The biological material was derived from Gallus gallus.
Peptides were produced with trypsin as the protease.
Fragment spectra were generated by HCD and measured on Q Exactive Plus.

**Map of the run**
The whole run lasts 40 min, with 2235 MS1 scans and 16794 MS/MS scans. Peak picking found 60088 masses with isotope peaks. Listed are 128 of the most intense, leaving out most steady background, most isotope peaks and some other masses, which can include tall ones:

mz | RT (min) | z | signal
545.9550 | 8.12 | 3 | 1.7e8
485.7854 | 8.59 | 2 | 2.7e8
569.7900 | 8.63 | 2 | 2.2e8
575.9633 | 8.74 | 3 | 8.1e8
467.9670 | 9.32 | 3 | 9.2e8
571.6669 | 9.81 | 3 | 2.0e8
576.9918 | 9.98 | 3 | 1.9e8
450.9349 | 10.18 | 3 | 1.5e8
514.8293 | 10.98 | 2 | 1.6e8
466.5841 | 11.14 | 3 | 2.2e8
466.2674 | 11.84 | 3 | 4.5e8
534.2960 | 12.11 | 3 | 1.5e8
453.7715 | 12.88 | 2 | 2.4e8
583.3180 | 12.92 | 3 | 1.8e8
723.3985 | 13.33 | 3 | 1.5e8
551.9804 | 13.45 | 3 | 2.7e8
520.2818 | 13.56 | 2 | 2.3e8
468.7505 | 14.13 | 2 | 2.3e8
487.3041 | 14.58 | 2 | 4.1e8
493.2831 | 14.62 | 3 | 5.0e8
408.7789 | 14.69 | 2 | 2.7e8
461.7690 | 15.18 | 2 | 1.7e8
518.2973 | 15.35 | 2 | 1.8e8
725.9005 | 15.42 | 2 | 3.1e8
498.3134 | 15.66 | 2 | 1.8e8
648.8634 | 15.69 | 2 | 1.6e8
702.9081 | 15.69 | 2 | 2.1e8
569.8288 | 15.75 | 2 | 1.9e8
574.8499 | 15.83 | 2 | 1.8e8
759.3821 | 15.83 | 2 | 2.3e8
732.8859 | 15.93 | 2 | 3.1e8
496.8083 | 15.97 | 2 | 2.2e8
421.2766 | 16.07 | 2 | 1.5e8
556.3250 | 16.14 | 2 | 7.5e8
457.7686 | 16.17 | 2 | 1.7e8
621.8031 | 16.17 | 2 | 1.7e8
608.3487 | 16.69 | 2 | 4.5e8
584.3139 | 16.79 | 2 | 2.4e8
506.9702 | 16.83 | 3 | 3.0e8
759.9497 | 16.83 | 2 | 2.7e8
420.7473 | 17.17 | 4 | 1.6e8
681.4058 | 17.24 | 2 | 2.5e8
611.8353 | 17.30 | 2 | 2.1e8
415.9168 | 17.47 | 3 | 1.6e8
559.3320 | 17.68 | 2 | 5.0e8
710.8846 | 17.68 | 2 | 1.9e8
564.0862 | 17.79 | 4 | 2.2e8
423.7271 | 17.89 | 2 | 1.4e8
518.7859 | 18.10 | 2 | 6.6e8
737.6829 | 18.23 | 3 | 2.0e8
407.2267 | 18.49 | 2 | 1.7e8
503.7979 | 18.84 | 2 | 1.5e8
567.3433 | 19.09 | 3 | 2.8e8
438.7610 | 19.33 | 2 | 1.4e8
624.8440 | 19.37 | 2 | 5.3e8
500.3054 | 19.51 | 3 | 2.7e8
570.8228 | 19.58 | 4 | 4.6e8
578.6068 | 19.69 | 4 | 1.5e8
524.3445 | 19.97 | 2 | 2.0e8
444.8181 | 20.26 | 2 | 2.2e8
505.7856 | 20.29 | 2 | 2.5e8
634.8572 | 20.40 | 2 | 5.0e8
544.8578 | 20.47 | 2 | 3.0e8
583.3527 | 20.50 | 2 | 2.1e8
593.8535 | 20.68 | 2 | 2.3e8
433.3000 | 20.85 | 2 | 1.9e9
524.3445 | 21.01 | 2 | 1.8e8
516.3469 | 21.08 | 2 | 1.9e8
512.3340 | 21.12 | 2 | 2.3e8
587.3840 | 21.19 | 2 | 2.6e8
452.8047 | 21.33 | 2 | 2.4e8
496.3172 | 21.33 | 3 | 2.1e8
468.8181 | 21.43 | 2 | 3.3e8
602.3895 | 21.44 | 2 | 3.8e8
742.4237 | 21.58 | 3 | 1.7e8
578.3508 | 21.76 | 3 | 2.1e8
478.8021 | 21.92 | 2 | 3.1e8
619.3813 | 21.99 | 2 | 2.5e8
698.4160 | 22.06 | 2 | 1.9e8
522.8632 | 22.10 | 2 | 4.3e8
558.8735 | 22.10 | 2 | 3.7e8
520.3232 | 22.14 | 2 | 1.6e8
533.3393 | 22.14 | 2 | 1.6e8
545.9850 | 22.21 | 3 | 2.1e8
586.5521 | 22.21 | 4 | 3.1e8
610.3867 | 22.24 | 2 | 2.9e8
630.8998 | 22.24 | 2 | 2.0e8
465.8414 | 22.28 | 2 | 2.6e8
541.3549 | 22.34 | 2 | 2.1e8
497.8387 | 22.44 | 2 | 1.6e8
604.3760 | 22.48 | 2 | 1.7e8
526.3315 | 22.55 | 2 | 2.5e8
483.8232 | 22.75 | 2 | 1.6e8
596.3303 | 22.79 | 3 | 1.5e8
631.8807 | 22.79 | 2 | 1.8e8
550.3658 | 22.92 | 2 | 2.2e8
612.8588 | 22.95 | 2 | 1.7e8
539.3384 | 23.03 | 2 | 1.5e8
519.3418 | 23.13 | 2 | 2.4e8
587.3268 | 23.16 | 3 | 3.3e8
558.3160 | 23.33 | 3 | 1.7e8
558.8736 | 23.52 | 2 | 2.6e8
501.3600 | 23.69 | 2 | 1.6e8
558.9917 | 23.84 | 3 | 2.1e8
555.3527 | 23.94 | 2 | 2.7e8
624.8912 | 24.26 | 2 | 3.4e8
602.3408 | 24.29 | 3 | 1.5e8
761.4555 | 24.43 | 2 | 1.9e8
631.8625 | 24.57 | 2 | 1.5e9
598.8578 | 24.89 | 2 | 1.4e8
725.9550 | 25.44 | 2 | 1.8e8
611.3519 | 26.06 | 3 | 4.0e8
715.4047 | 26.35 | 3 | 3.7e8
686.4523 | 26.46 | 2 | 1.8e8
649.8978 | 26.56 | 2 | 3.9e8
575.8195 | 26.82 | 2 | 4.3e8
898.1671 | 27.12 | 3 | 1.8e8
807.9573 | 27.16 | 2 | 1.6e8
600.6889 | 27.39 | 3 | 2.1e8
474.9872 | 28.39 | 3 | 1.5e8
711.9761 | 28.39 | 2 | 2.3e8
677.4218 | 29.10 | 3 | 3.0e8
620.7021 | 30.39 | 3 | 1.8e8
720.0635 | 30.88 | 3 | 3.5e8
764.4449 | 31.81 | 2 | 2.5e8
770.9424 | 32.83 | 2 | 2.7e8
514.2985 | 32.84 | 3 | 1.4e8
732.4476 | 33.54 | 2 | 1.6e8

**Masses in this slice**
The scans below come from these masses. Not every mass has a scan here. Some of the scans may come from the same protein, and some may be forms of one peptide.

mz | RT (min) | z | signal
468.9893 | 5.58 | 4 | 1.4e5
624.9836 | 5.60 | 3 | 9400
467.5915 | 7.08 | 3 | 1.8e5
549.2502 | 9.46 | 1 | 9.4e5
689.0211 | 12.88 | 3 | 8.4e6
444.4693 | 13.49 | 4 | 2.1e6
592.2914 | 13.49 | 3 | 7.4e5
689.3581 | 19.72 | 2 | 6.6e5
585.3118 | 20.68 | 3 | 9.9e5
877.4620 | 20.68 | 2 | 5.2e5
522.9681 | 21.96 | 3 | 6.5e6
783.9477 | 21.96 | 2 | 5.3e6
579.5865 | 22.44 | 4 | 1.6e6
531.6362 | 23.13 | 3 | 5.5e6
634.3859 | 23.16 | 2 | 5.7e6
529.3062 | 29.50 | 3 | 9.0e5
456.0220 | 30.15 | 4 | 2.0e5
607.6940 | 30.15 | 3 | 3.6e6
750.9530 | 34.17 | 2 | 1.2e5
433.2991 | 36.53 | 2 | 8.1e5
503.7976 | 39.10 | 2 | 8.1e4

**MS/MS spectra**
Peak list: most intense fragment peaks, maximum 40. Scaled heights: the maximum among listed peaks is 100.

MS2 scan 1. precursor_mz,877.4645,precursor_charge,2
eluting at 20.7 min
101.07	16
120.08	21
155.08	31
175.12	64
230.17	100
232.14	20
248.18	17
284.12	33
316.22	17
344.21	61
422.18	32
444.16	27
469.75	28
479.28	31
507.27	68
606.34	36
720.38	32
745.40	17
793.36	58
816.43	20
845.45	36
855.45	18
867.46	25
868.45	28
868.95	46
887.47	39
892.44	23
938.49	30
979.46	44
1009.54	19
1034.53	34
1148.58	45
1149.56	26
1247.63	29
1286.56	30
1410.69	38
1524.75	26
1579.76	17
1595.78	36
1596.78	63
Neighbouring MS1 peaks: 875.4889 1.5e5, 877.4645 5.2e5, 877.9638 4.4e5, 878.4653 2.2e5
Candidate sequences:
1. [TMT6plex]-NYVNFAATQVQNR - 99%
Protein: E3 ubiquitin-protein ligase TRIM33 (TRIM33, F1P5H8)
Annotation: 101.07 imm(Q) | 120.08 imm(F) | 175.12 y1 | 230.17 whole tag | 316.22 a1 | 344.21 b1 | 479.28 a2 | 507.27 b2 | 606.34 b3 | 720.38 b4 | 745.40 y6 | 816.43 y7 | 867.46 b5 | 868.45 p-H2O++ | 868.95 p-NH3++ | 887.47 y8 | 938.49 b6 | 1009.54 b7 | 1034.53 y9 | 1148.58 y10 | 1247.63 y11 | 1410.69 y12

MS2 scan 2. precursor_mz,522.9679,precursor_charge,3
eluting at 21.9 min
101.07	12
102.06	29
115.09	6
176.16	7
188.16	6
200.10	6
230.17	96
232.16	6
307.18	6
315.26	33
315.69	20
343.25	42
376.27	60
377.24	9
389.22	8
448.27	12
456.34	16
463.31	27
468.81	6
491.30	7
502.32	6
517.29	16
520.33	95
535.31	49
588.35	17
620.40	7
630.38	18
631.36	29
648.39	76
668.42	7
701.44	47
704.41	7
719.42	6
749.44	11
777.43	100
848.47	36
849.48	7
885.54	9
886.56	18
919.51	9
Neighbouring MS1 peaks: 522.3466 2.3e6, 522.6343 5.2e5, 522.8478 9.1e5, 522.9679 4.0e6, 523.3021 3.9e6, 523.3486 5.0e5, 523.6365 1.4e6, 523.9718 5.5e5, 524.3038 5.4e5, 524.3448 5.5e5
Candidate sequences:
1. [TMT6plex]-FASLEAAQGSK[TMT6plex] - 99%
Protein: ER membrane protein complex subunit 1 (EMC1, Q5ZL00)
Annotation: 101.07 imm(Q) | 102.06 imm(E) | 200.10 internal AQ | 230.17 whole tag | 232.16 y2++ | 315.69 y4-H2O++ | 376.27 y1 | 377.24 b1 | 448.27 b2 | 463.31 y2 | 502.32 y3-H2O | 517.29 p-NH3+++ | 520.33 y3 | 535.31 b3 | 620.40 a4 | 630.38 b4-H2O | 631.36 y4-NH3 | 648.39 b4 | 719.42 y5 | 749.44 a5 | 777.43 b5 | 848.47 b6 | 919.51 b7

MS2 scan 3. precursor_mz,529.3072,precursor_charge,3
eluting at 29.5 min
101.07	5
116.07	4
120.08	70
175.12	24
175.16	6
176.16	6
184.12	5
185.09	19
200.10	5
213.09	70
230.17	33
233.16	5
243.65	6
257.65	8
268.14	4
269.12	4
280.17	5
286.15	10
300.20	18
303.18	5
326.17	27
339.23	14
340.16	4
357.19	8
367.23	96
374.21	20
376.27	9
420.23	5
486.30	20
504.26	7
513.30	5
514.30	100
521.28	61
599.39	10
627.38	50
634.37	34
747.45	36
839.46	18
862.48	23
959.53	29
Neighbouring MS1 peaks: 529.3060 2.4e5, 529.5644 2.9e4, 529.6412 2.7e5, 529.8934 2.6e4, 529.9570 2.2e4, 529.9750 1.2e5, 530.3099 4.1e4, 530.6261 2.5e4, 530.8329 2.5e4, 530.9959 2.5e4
Candidate sequences:
1. [TMT6plex]-HFIPDLLFAQR - 99%
Protein: Paired amphipathic helix protein Sin3a (SIN3A, E1BX21)
Annotation: 101.07 imm(Q) | 120.08 imm(F) | 175.12 y1 | 184.12 b1++ | 185.09 internal PD-CO | 200.10 internal AQ | 213.09 internal PD | 230.17 whole tag | 257.65 b2++ | 286.15 y2-NH3 | 303.18 y2 | 326.17 internal IPD | 339.23 a1 | 357.19 y3-NH3 | 367.23 b1 | 374.21 y3 | 420.23 b5++ | 486.30 a2 | 504.26 y4-NH3 | 514.30 b2 | 521.28 y4 | 599.39 a3 | 627.38 b3 | 634.37 y5 | 747.45 y6 | 839.46 b5 | 862.48 y7 | 959.53 y8

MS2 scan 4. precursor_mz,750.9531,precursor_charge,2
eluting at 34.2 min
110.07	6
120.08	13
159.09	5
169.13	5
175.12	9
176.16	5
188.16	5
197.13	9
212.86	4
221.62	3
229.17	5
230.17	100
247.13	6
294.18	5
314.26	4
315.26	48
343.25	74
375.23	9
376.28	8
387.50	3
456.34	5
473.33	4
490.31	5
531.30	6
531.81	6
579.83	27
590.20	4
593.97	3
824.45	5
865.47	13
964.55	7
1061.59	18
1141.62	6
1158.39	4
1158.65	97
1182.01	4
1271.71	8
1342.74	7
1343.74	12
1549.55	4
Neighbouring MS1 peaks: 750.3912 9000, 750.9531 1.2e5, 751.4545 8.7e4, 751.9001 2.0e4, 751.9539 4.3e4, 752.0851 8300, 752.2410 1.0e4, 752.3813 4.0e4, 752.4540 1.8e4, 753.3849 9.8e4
Candidate sequences:
1. [TMT6plex]-LPPVLTFELSR - 99%
Protein: Ubiquitin carboxyl-terminal hydrolase 28 (USP28, Q5ZID5)
Annotation: 120.08 imm(F) | 169.13 internal PV-CO | 175.12 y1 | 197.13 internal PV | 230.17 whole tag | 294.18 internal PPV | 315.26 a1 | 343.25 b1 | 375.23 y3 | 531.30 y9++ | 579.83 y10++ | 865.47 y7 | 964.55 y8 | 1061.59 y9 | 1141.62 y10-NH3 | 1158.65 y10

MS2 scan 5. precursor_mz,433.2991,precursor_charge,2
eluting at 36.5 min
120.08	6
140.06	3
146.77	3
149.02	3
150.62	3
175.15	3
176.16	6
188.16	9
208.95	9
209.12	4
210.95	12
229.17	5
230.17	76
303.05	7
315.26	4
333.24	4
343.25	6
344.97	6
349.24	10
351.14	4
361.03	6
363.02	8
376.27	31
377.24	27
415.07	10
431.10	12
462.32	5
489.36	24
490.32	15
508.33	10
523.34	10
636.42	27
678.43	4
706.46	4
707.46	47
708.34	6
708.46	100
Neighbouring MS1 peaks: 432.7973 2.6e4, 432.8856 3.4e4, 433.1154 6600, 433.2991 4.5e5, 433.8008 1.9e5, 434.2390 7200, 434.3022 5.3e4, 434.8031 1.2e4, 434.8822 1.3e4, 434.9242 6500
Candidate sequences: no reliable match

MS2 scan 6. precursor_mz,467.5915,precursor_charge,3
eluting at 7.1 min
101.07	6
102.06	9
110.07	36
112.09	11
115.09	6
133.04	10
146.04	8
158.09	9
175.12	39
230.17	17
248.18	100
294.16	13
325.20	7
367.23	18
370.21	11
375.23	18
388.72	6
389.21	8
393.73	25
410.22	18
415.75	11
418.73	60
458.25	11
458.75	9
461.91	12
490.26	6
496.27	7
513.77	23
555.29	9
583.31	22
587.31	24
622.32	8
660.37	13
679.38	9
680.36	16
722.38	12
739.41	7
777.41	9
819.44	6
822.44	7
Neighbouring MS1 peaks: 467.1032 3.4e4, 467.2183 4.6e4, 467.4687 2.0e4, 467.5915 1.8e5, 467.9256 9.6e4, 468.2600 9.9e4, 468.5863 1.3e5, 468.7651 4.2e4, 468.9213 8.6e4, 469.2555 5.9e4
Candidate sequences:
1. [TMT6plex]-RYQHPDTVR - 98%
Protein: Band 3 anion transport protein (SLC4A1, P15575)
Annotation: 101.07 imm(Q) | 110.07 imm(H) | 112.09 imm(R-NH3) | 158.09 y1-NH3 | 175.12 y1 | 230.17 whole tag | 294.16 y5++ | 375.23 y3 | 461.91 p-NH3+++ | 490.26 y4 | 513.77 b6++ | 555.29 b7-H2O++ | 587.31 y5 | 660.37 b3-NH3

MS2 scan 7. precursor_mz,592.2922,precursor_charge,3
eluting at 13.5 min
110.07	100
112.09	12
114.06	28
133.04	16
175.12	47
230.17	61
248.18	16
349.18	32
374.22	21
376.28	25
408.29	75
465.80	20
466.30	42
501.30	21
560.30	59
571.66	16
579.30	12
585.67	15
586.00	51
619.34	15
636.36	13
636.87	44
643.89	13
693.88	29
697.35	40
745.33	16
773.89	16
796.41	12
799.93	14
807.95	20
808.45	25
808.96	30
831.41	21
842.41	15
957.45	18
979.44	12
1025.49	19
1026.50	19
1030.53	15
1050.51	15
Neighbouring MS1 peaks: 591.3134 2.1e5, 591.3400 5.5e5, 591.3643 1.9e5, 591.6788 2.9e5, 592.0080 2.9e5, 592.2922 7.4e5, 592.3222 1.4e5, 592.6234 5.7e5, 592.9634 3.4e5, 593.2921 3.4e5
Candidate sequences:
1. [Acetyl]-ADC[Carbamidomethyl]SLRPHVHWAQR - 99%
Protein: Very-long-chain (3R)-3-hydroxyacyl-CoA dehydratase (HACD3, Q5ZM57)
Annotation: 110.07 imm(H) | 112.09 imm(R-NH3) | 114.06 b1 | 133.04 imm(C(cam)) | 175.12 y1 | 349.18 y5++ | 374.22 y3 | 560.30 y4 | 693.88 y11++ | 697.35 y5 | 745.33 b6 | 773.89 y12++ | 796.41 y6 | 831.41 y13++ | 979.44 b8 | 1030.53 y8

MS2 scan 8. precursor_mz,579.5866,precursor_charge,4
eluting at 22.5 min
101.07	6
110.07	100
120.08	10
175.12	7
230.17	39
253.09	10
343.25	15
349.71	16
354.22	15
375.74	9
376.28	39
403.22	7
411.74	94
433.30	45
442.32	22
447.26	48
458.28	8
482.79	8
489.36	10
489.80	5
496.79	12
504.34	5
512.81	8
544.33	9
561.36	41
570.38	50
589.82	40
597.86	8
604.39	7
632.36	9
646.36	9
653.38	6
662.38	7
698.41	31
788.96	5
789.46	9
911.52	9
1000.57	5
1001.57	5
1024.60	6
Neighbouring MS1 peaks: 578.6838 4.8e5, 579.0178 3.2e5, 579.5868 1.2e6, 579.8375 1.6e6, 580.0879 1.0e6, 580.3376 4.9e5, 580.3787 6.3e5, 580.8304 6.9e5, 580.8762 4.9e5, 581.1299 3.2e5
Candidate sequences:
1. [TMT6plex]-LVQHDAVEGILNVHQGK[TMT6plex] - 99%
Protein: SHC SH2 domain-binding protein 1 (SHCBP1, A0A8V0ZUM9)
Annotation: 101.07 imm(Q) | 110.07 imm(H) | 230.17 whole tag | 253.09 internal HD | 343.25 b1 | 349.71 y4++ | 354.22 b4++ | 376.28 y1 | 403.22 b5-NH3++ | 411.74 b5++ | 433.30 y2 | 442.32 b2 | 447.26 b6++ | 496.79 b7++ | 512.81 y7++ | 544.33 y3-NH3 | 570.38 b3 | 589.82 b9++ | 597.86 y9++ | 646.36 b10++ | 662.38 y10++ | 698.41 y4 | 911.52 y6 | 1024.60 y7

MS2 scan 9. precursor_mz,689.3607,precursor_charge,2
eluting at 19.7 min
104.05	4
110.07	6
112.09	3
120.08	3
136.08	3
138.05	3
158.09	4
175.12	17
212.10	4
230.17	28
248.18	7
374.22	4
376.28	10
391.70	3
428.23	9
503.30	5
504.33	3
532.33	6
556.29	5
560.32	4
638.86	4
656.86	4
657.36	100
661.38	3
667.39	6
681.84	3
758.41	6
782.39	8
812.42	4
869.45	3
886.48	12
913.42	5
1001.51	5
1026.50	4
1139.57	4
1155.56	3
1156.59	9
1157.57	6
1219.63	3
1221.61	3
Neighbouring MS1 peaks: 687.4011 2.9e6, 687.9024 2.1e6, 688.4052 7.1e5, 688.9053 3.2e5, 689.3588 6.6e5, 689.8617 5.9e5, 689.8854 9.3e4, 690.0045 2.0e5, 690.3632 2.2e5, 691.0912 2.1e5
Candidate sequences:
1. [TMT6plex]-M[Oxidation]DQPEMILR - 85%
Protein: S-adenosyl-L-methionine-dependent tRNA 4-demethylwyosine synthase TYW1 (TYW1, A0A8V1AKM0)
Annotation: 104.05 imm(M) | 112.09 imm(R-NH3) | 158.09 y1-NH3 | 175.12 y1 | 230.17 whole tag | 428.23 b2-CH4SO | 532.33 y4 | 556.29 b3-CH4SO | 657.36 p-CH4SO++ | 661.38 y5 | 758.41 y6 | 782.39 b5-CH4SO | 869.45 y7-NH3 | 886.48 y7 | 913.42 b6-CH4SO | 1001.51 y8

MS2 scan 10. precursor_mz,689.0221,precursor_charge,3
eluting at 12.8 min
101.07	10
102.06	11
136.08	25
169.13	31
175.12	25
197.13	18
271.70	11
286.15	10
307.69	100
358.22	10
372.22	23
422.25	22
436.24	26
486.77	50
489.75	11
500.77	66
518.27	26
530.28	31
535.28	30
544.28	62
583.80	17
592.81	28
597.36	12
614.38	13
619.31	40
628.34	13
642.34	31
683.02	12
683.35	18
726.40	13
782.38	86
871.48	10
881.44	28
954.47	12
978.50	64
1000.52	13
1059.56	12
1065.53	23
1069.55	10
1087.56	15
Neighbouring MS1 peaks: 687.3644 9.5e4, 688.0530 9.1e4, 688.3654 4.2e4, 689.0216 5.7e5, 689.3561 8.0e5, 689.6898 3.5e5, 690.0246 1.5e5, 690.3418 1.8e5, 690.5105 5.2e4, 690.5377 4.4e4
Candidate sequences:
1. [TMT6plex]-RLDEQESPVYTSQQR - 99%
Protein: Paired amphipathic helix protein Sin3a (SIN3A, E1BX21)
Annotation: 101.07 imm(Q) | 102.06 imm(E) | 136.08 imm(Y) | 169.13 internal PV-CO | 175.12 y1 | 197.13 internal PV | 286.15 y2-NH3 | 307.69 b3++ | 372.22 b4++ | 436.24 b5++ | 489.75 y8++ | 500.77 b6++ | 518.27 y4 | 535.28 b7-H2O++ | 544.28 b7++ | 583.80 b8-H2O++ | 592.81 b8++ | 597.36 b3-NH3 | 614.38 b3 | 619.31 y5 | 642.34 b9++ | 683.02 p-H2O+++ | 683.35 p-NH3+++ | 726.40 b4-NH3 | 782.38 y6 | 871.48 b5 | 881.44 y7 | 978.50 y8 | 1000.52 b6 | 1059.56 a7 | 1065.53 y9 | 1069.55 b7-H2O | 1087.56 b7

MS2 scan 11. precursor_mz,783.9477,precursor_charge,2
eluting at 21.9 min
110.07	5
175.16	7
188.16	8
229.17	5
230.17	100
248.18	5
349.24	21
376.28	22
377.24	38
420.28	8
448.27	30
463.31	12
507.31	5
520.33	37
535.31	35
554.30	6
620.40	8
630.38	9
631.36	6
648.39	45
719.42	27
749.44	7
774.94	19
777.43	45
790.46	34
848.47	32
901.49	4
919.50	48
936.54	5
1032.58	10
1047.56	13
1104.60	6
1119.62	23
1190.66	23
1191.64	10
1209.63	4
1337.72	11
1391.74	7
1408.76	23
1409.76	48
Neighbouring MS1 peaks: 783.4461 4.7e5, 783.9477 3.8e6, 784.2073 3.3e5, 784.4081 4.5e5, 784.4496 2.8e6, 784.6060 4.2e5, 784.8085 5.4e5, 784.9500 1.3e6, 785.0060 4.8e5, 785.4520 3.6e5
Same neutral mass as scan 2, in a different charge state and at about the same time. The peaks in common include that scan's b4, b5, b6, b7, y1, y2, y3 and y5.
Candidate sequences:
1. [TMT6plex]-FASLEAAQGSK[TMT6plex] - 99%
Protein: ER membrane protein complex subunit 1 (EMC1, Q5ZL00)
Annotation: 230.17 whole tag | 349.24 a1 | 376.28 y1 | 377.24 b1 | 420.28 a2 | 448.27 b2 | 463.31 y2 | 507.31 a3 | 520.33 y3 | 535.31 b3 | 620.40 a4 | 630.38 b4-H2O | 631.36 y4-NH3 | 648.39 b4 | 719.42 y5 | 749.44 a5 | 774.94 p-H2O++ | 777.43 b5 | 790.46 y6 | 848.47 b6 | 901.49 b7-H2O | 919.50 b7 | 1032.58 y8 | 1047.56 b8 | 1119.62 y9 | 1190.66 y10

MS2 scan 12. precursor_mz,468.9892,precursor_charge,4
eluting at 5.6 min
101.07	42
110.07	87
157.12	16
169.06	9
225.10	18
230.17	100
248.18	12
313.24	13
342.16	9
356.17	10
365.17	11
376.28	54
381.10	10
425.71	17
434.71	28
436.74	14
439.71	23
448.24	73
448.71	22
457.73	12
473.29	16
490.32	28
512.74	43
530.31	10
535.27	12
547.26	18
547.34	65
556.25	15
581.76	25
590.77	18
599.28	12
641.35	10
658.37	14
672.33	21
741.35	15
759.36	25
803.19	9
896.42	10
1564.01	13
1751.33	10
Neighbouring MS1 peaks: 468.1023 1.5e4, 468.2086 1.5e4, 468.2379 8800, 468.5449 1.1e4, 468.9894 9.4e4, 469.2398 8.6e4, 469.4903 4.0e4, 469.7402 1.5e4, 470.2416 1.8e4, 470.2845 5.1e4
Candidate sequences:
1. [TMT6plex]-W[Dioxidation]SHSHQSSQGNK[TMT6plex] - 90%
Protein: RUN and FYVE domain containing 3 (RUFY3, A0A8V0XNK5)
Annotation: 101.07 imm(Q) | 110.07 imm(H) | 225.10 internal SH | 230.17 whole tag | 342.16 b6+++ | 376.28 y1 | 439.71 b5-H2O++ | 448.24 b1 | 448.71 b5++ | 473.29 y2-NH3 | 490.32 y2 | 512.74 b6++ | 530.31 y3-NH3 | 535.27 b2 | 547.26 b7-H2O++ | 547.34 y3 | 556.25 b7++ | 590.77 b8-H2O++ | 658.37 y4-NH3 | 672.33 b3 | 741.35 b4-H2O | 759.36 b4 | 896.42 b5

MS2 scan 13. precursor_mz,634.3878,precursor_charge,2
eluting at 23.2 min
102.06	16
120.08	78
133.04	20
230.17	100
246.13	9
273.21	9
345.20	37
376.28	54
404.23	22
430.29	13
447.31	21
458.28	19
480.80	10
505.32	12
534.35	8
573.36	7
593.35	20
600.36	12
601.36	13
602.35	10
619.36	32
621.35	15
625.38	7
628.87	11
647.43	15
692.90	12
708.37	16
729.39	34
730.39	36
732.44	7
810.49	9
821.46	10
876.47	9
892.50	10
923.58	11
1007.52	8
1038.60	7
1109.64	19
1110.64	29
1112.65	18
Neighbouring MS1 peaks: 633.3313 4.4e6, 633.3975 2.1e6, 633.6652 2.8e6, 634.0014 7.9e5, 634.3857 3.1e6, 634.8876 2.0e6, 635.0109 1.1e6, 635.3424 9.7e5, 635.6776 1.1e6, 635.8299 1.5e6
Candidate sequences:
1. [TMT6plex]-DLYSIAK[TMT6plex] - 95%
Protein: Arsenite methyltransferase (AS3MT, A0A8V0YYR3)
Annotation: 230.17 whole tag | 345.20 b1 | 376.28 y1 | 430.29 a2 | 447.31 y2 | 458.28 b2 | 593.35 a3 | 621.35 b3 | 625.38 p-H2O++ | 647.43 y4 | 708.37 b4 | 810.49 y5 | 821.46 b5 | 892.50 b6 | 923.58 y6

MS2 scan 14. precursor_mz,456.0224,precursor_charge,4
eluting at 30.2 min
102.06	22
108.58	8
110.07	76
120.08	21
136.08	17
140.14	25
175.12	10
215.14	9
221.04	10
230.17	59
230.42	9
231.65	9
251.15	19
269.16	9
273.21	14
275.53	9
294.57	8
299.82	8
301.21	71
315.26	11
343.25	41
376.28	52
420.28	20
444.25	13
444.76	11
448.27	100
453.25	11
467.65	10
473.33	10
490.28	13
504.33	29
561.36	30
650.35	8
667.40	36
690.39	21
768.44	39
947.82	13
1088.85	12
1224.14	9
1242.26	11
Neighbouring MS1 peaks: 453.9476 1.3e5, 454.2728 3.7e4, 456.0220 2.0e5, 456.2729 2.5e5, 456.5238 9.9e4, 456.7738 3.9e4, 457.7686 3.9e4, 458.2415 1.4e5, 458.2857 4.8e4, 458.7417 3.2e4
Candidate sequences:
1. [TMT6plex]-AFLEILHTYQK[TMT6plex] - 99%
Protein: Paired amphipathic helix protein Sin3a (SIN3A, E1BX21)
Annotation: 102.06 imm(E) | 110.07 imm(H) | 120.08 imm(F) | 136.08 imm(Y) | 230.17 whole tag | 251.15 internal LH | 273.21 a1 | 301.21 b1 | 376.28 y1 | 420.28 a2 | 444.25 y5-H2O++ | 448.27 b2 | 453.25 y5++ | 504.33 y2 | 561.36 b3 | 667.40 y3 | 768.44 y4

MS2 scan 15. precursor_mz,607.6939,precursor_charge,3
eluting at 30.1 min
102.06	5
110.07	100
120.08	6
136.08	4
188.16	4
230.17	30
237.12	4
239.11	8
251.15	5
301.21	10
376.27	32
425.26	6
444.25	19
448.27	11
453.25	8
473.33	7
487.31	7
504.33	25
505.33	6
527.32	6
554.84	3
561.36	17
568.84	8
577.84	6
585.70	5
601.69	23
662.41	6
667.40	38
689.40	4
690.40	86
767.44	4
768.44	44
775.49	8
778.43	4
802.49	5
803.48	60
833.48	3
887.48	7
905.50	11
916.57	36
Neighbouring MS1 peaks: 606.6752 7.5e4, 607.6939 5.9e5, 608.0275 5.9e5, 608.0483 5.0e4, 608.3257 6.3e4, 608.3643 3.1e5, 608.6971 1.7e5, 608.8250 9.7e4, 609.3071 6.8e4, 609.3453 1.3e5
Same neutral mass as scan 14, in a different charge state and at about the same time. Shared peaks include that scan's b1, b2, b3, y1, y2, y3, y4 and y5++.
Candidate sequences:
1. [TMT6plex]-AFLEILHTYQK[TMT6plex] - 99%
Protein: Paired amphipathic helix protein Sin3a (SIN3A, E1BX21)
Annotation: 102.06 imm(E) | 110.07 imm(H) | 120.08 imm(F) | 136.08 imm(Y) | 230.17 whole tag | 239.11 internal HT | 251.15 internal LH | 301.21 b1 | 376.27 y1 | 444.25 y5-H2O++ | 448.27 b2 | 453.25 y5++ | 487.31 y2-NH3 | 504.33 y2 | 527.32 b7++ | 561.36 b3 | 568.84 b8-H2O++ | 577.84 b8++ | 601.69 p-H2O+++ | 662.41 a4 | 667.40 y3 | 690.40 b4 | 768.44 y4 | 775.49 a5 | 803.48 b5 | 905.50 y5 | 916.57 b6

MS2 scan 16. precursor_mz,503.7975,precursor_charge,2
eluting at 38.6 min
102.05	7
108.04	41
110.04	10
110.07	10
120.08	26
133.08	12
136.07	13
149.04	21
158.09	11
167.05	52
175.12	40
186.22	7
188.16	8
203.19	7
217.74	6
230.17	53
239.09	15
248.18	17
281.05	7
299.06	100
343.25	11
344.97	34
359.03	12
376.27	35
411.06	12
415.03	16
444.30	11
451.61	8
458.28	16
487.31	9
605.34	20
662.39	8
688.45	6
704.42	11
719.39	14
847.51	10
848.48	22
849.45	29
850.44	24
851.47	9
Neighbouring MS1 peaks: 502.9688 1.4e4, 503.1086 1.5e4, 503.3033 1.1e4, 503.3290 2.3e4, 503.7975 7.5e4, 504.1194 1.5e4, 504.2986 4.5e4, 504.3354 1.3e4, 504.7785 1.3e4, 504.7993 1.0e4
Candidate sequences:
1. [TMT6plex]-DIFVGAR - 95%
Protein: Twinfilin-1 (TWF1, A0A8V0X7L4)
Annotation: 120.08 imm(F) | 158.09 y1-NH3 | 175.12 y1 | 230.17 whole tag | 458.28 b2 | 605.34 b3 | 662.39 y6 | 704.42 b4

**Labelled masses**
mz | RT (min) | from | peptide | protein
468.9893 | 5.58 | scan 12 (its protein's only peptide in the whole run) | [TMT6plex]-W[Dioxidation]SHSHQSSQGNK[TMT6plex] | RUFY3 (rests on one peptide)
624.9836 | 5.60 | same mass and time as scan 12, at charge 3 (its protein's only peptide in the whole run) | [TMT6plex]-W[Dioxidation]SHSHQSSQGNK[TMT6plex] | RUFY3 (rests on one peptide)
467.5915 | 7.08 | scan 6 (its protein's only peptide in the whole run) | [TMT6plex]-RYQHPDTVR | SLC4A1 (rests on one peptide)
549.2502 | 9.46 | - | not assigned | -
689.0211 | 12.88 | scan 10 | [TMT6plex]-RLDEQESPVYTSQQR | SIN3A
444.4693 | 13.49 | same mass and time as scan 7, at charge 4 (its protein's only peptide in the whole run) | [Acetyl]-ADC[Carbamidomethyl]SLRPHVHWAQR | HACD3 (rests on one peptide)
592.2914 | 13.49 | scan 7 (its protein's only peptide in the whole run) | [Acetyl]-ADC[Carbamidomethyl]SLRPHVHWAQR | HACD3 (rests on one peptide)
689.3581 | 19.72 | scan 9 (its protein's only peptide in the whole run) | [TMT6plex]-M[Oxidation]DQPEMILR | TYW1 (rests on one peptide)
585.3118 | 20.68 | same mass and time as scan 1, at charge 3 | [TMT6plex]-NYVNFAATQVQNR | TRIM33
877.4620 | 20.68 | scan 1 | [TMT6plex]-NYVNFAATQVQNR | TRIM33
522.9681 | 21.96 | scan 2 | [TMT6plex]-FASLEAAQGSK[TMT6plex] | EMC1
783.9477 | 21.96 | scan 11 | [TMT6plex]-FASLEAAQGSK[TMT6plex] | EMC1
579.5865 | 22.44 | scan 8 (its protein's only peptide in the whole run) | [TMT6plex]-LVQHDAVEGILNVHQGK[TMT6plex] | SHCBP1 (rests on one peptide)
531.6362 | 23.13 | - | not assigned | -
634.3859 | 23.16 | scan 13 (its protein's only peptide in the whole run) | [TMT6plex]-DLYSIAK[TMT6plex] | AS3MT (rests on one peptide)
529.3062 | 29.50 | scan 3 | [TMT6plex]-HFIPDLLFAQR | SIN3A
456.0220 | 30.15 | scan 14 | [TMT6plex]-AFLEILHTYQK[TMT6plex] | SIN3A
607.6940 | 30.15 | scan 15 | [TMT6plex]-AFLEILHTYQK[TMT6plex] | SIN3A
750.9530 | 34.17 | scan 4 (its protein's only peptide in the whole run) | [TMT6plex]-LPPVLTFELSR | USP28 (rests on one peptide)
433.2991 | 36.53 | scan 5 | not assigned | -
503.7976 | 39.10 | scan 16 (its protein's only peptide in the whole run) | [TMT6plex]-DIFVGAR | TWF1 (rests on one peptide)

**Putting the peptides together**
- Scans 3, 10, 14 and 15: 3 peptides of Paired amphipathic helix protein Sin3a (SIN3A, E1BX21). These scans cover residues 4-18, 327-337 and 819-829 of its 1274 residues.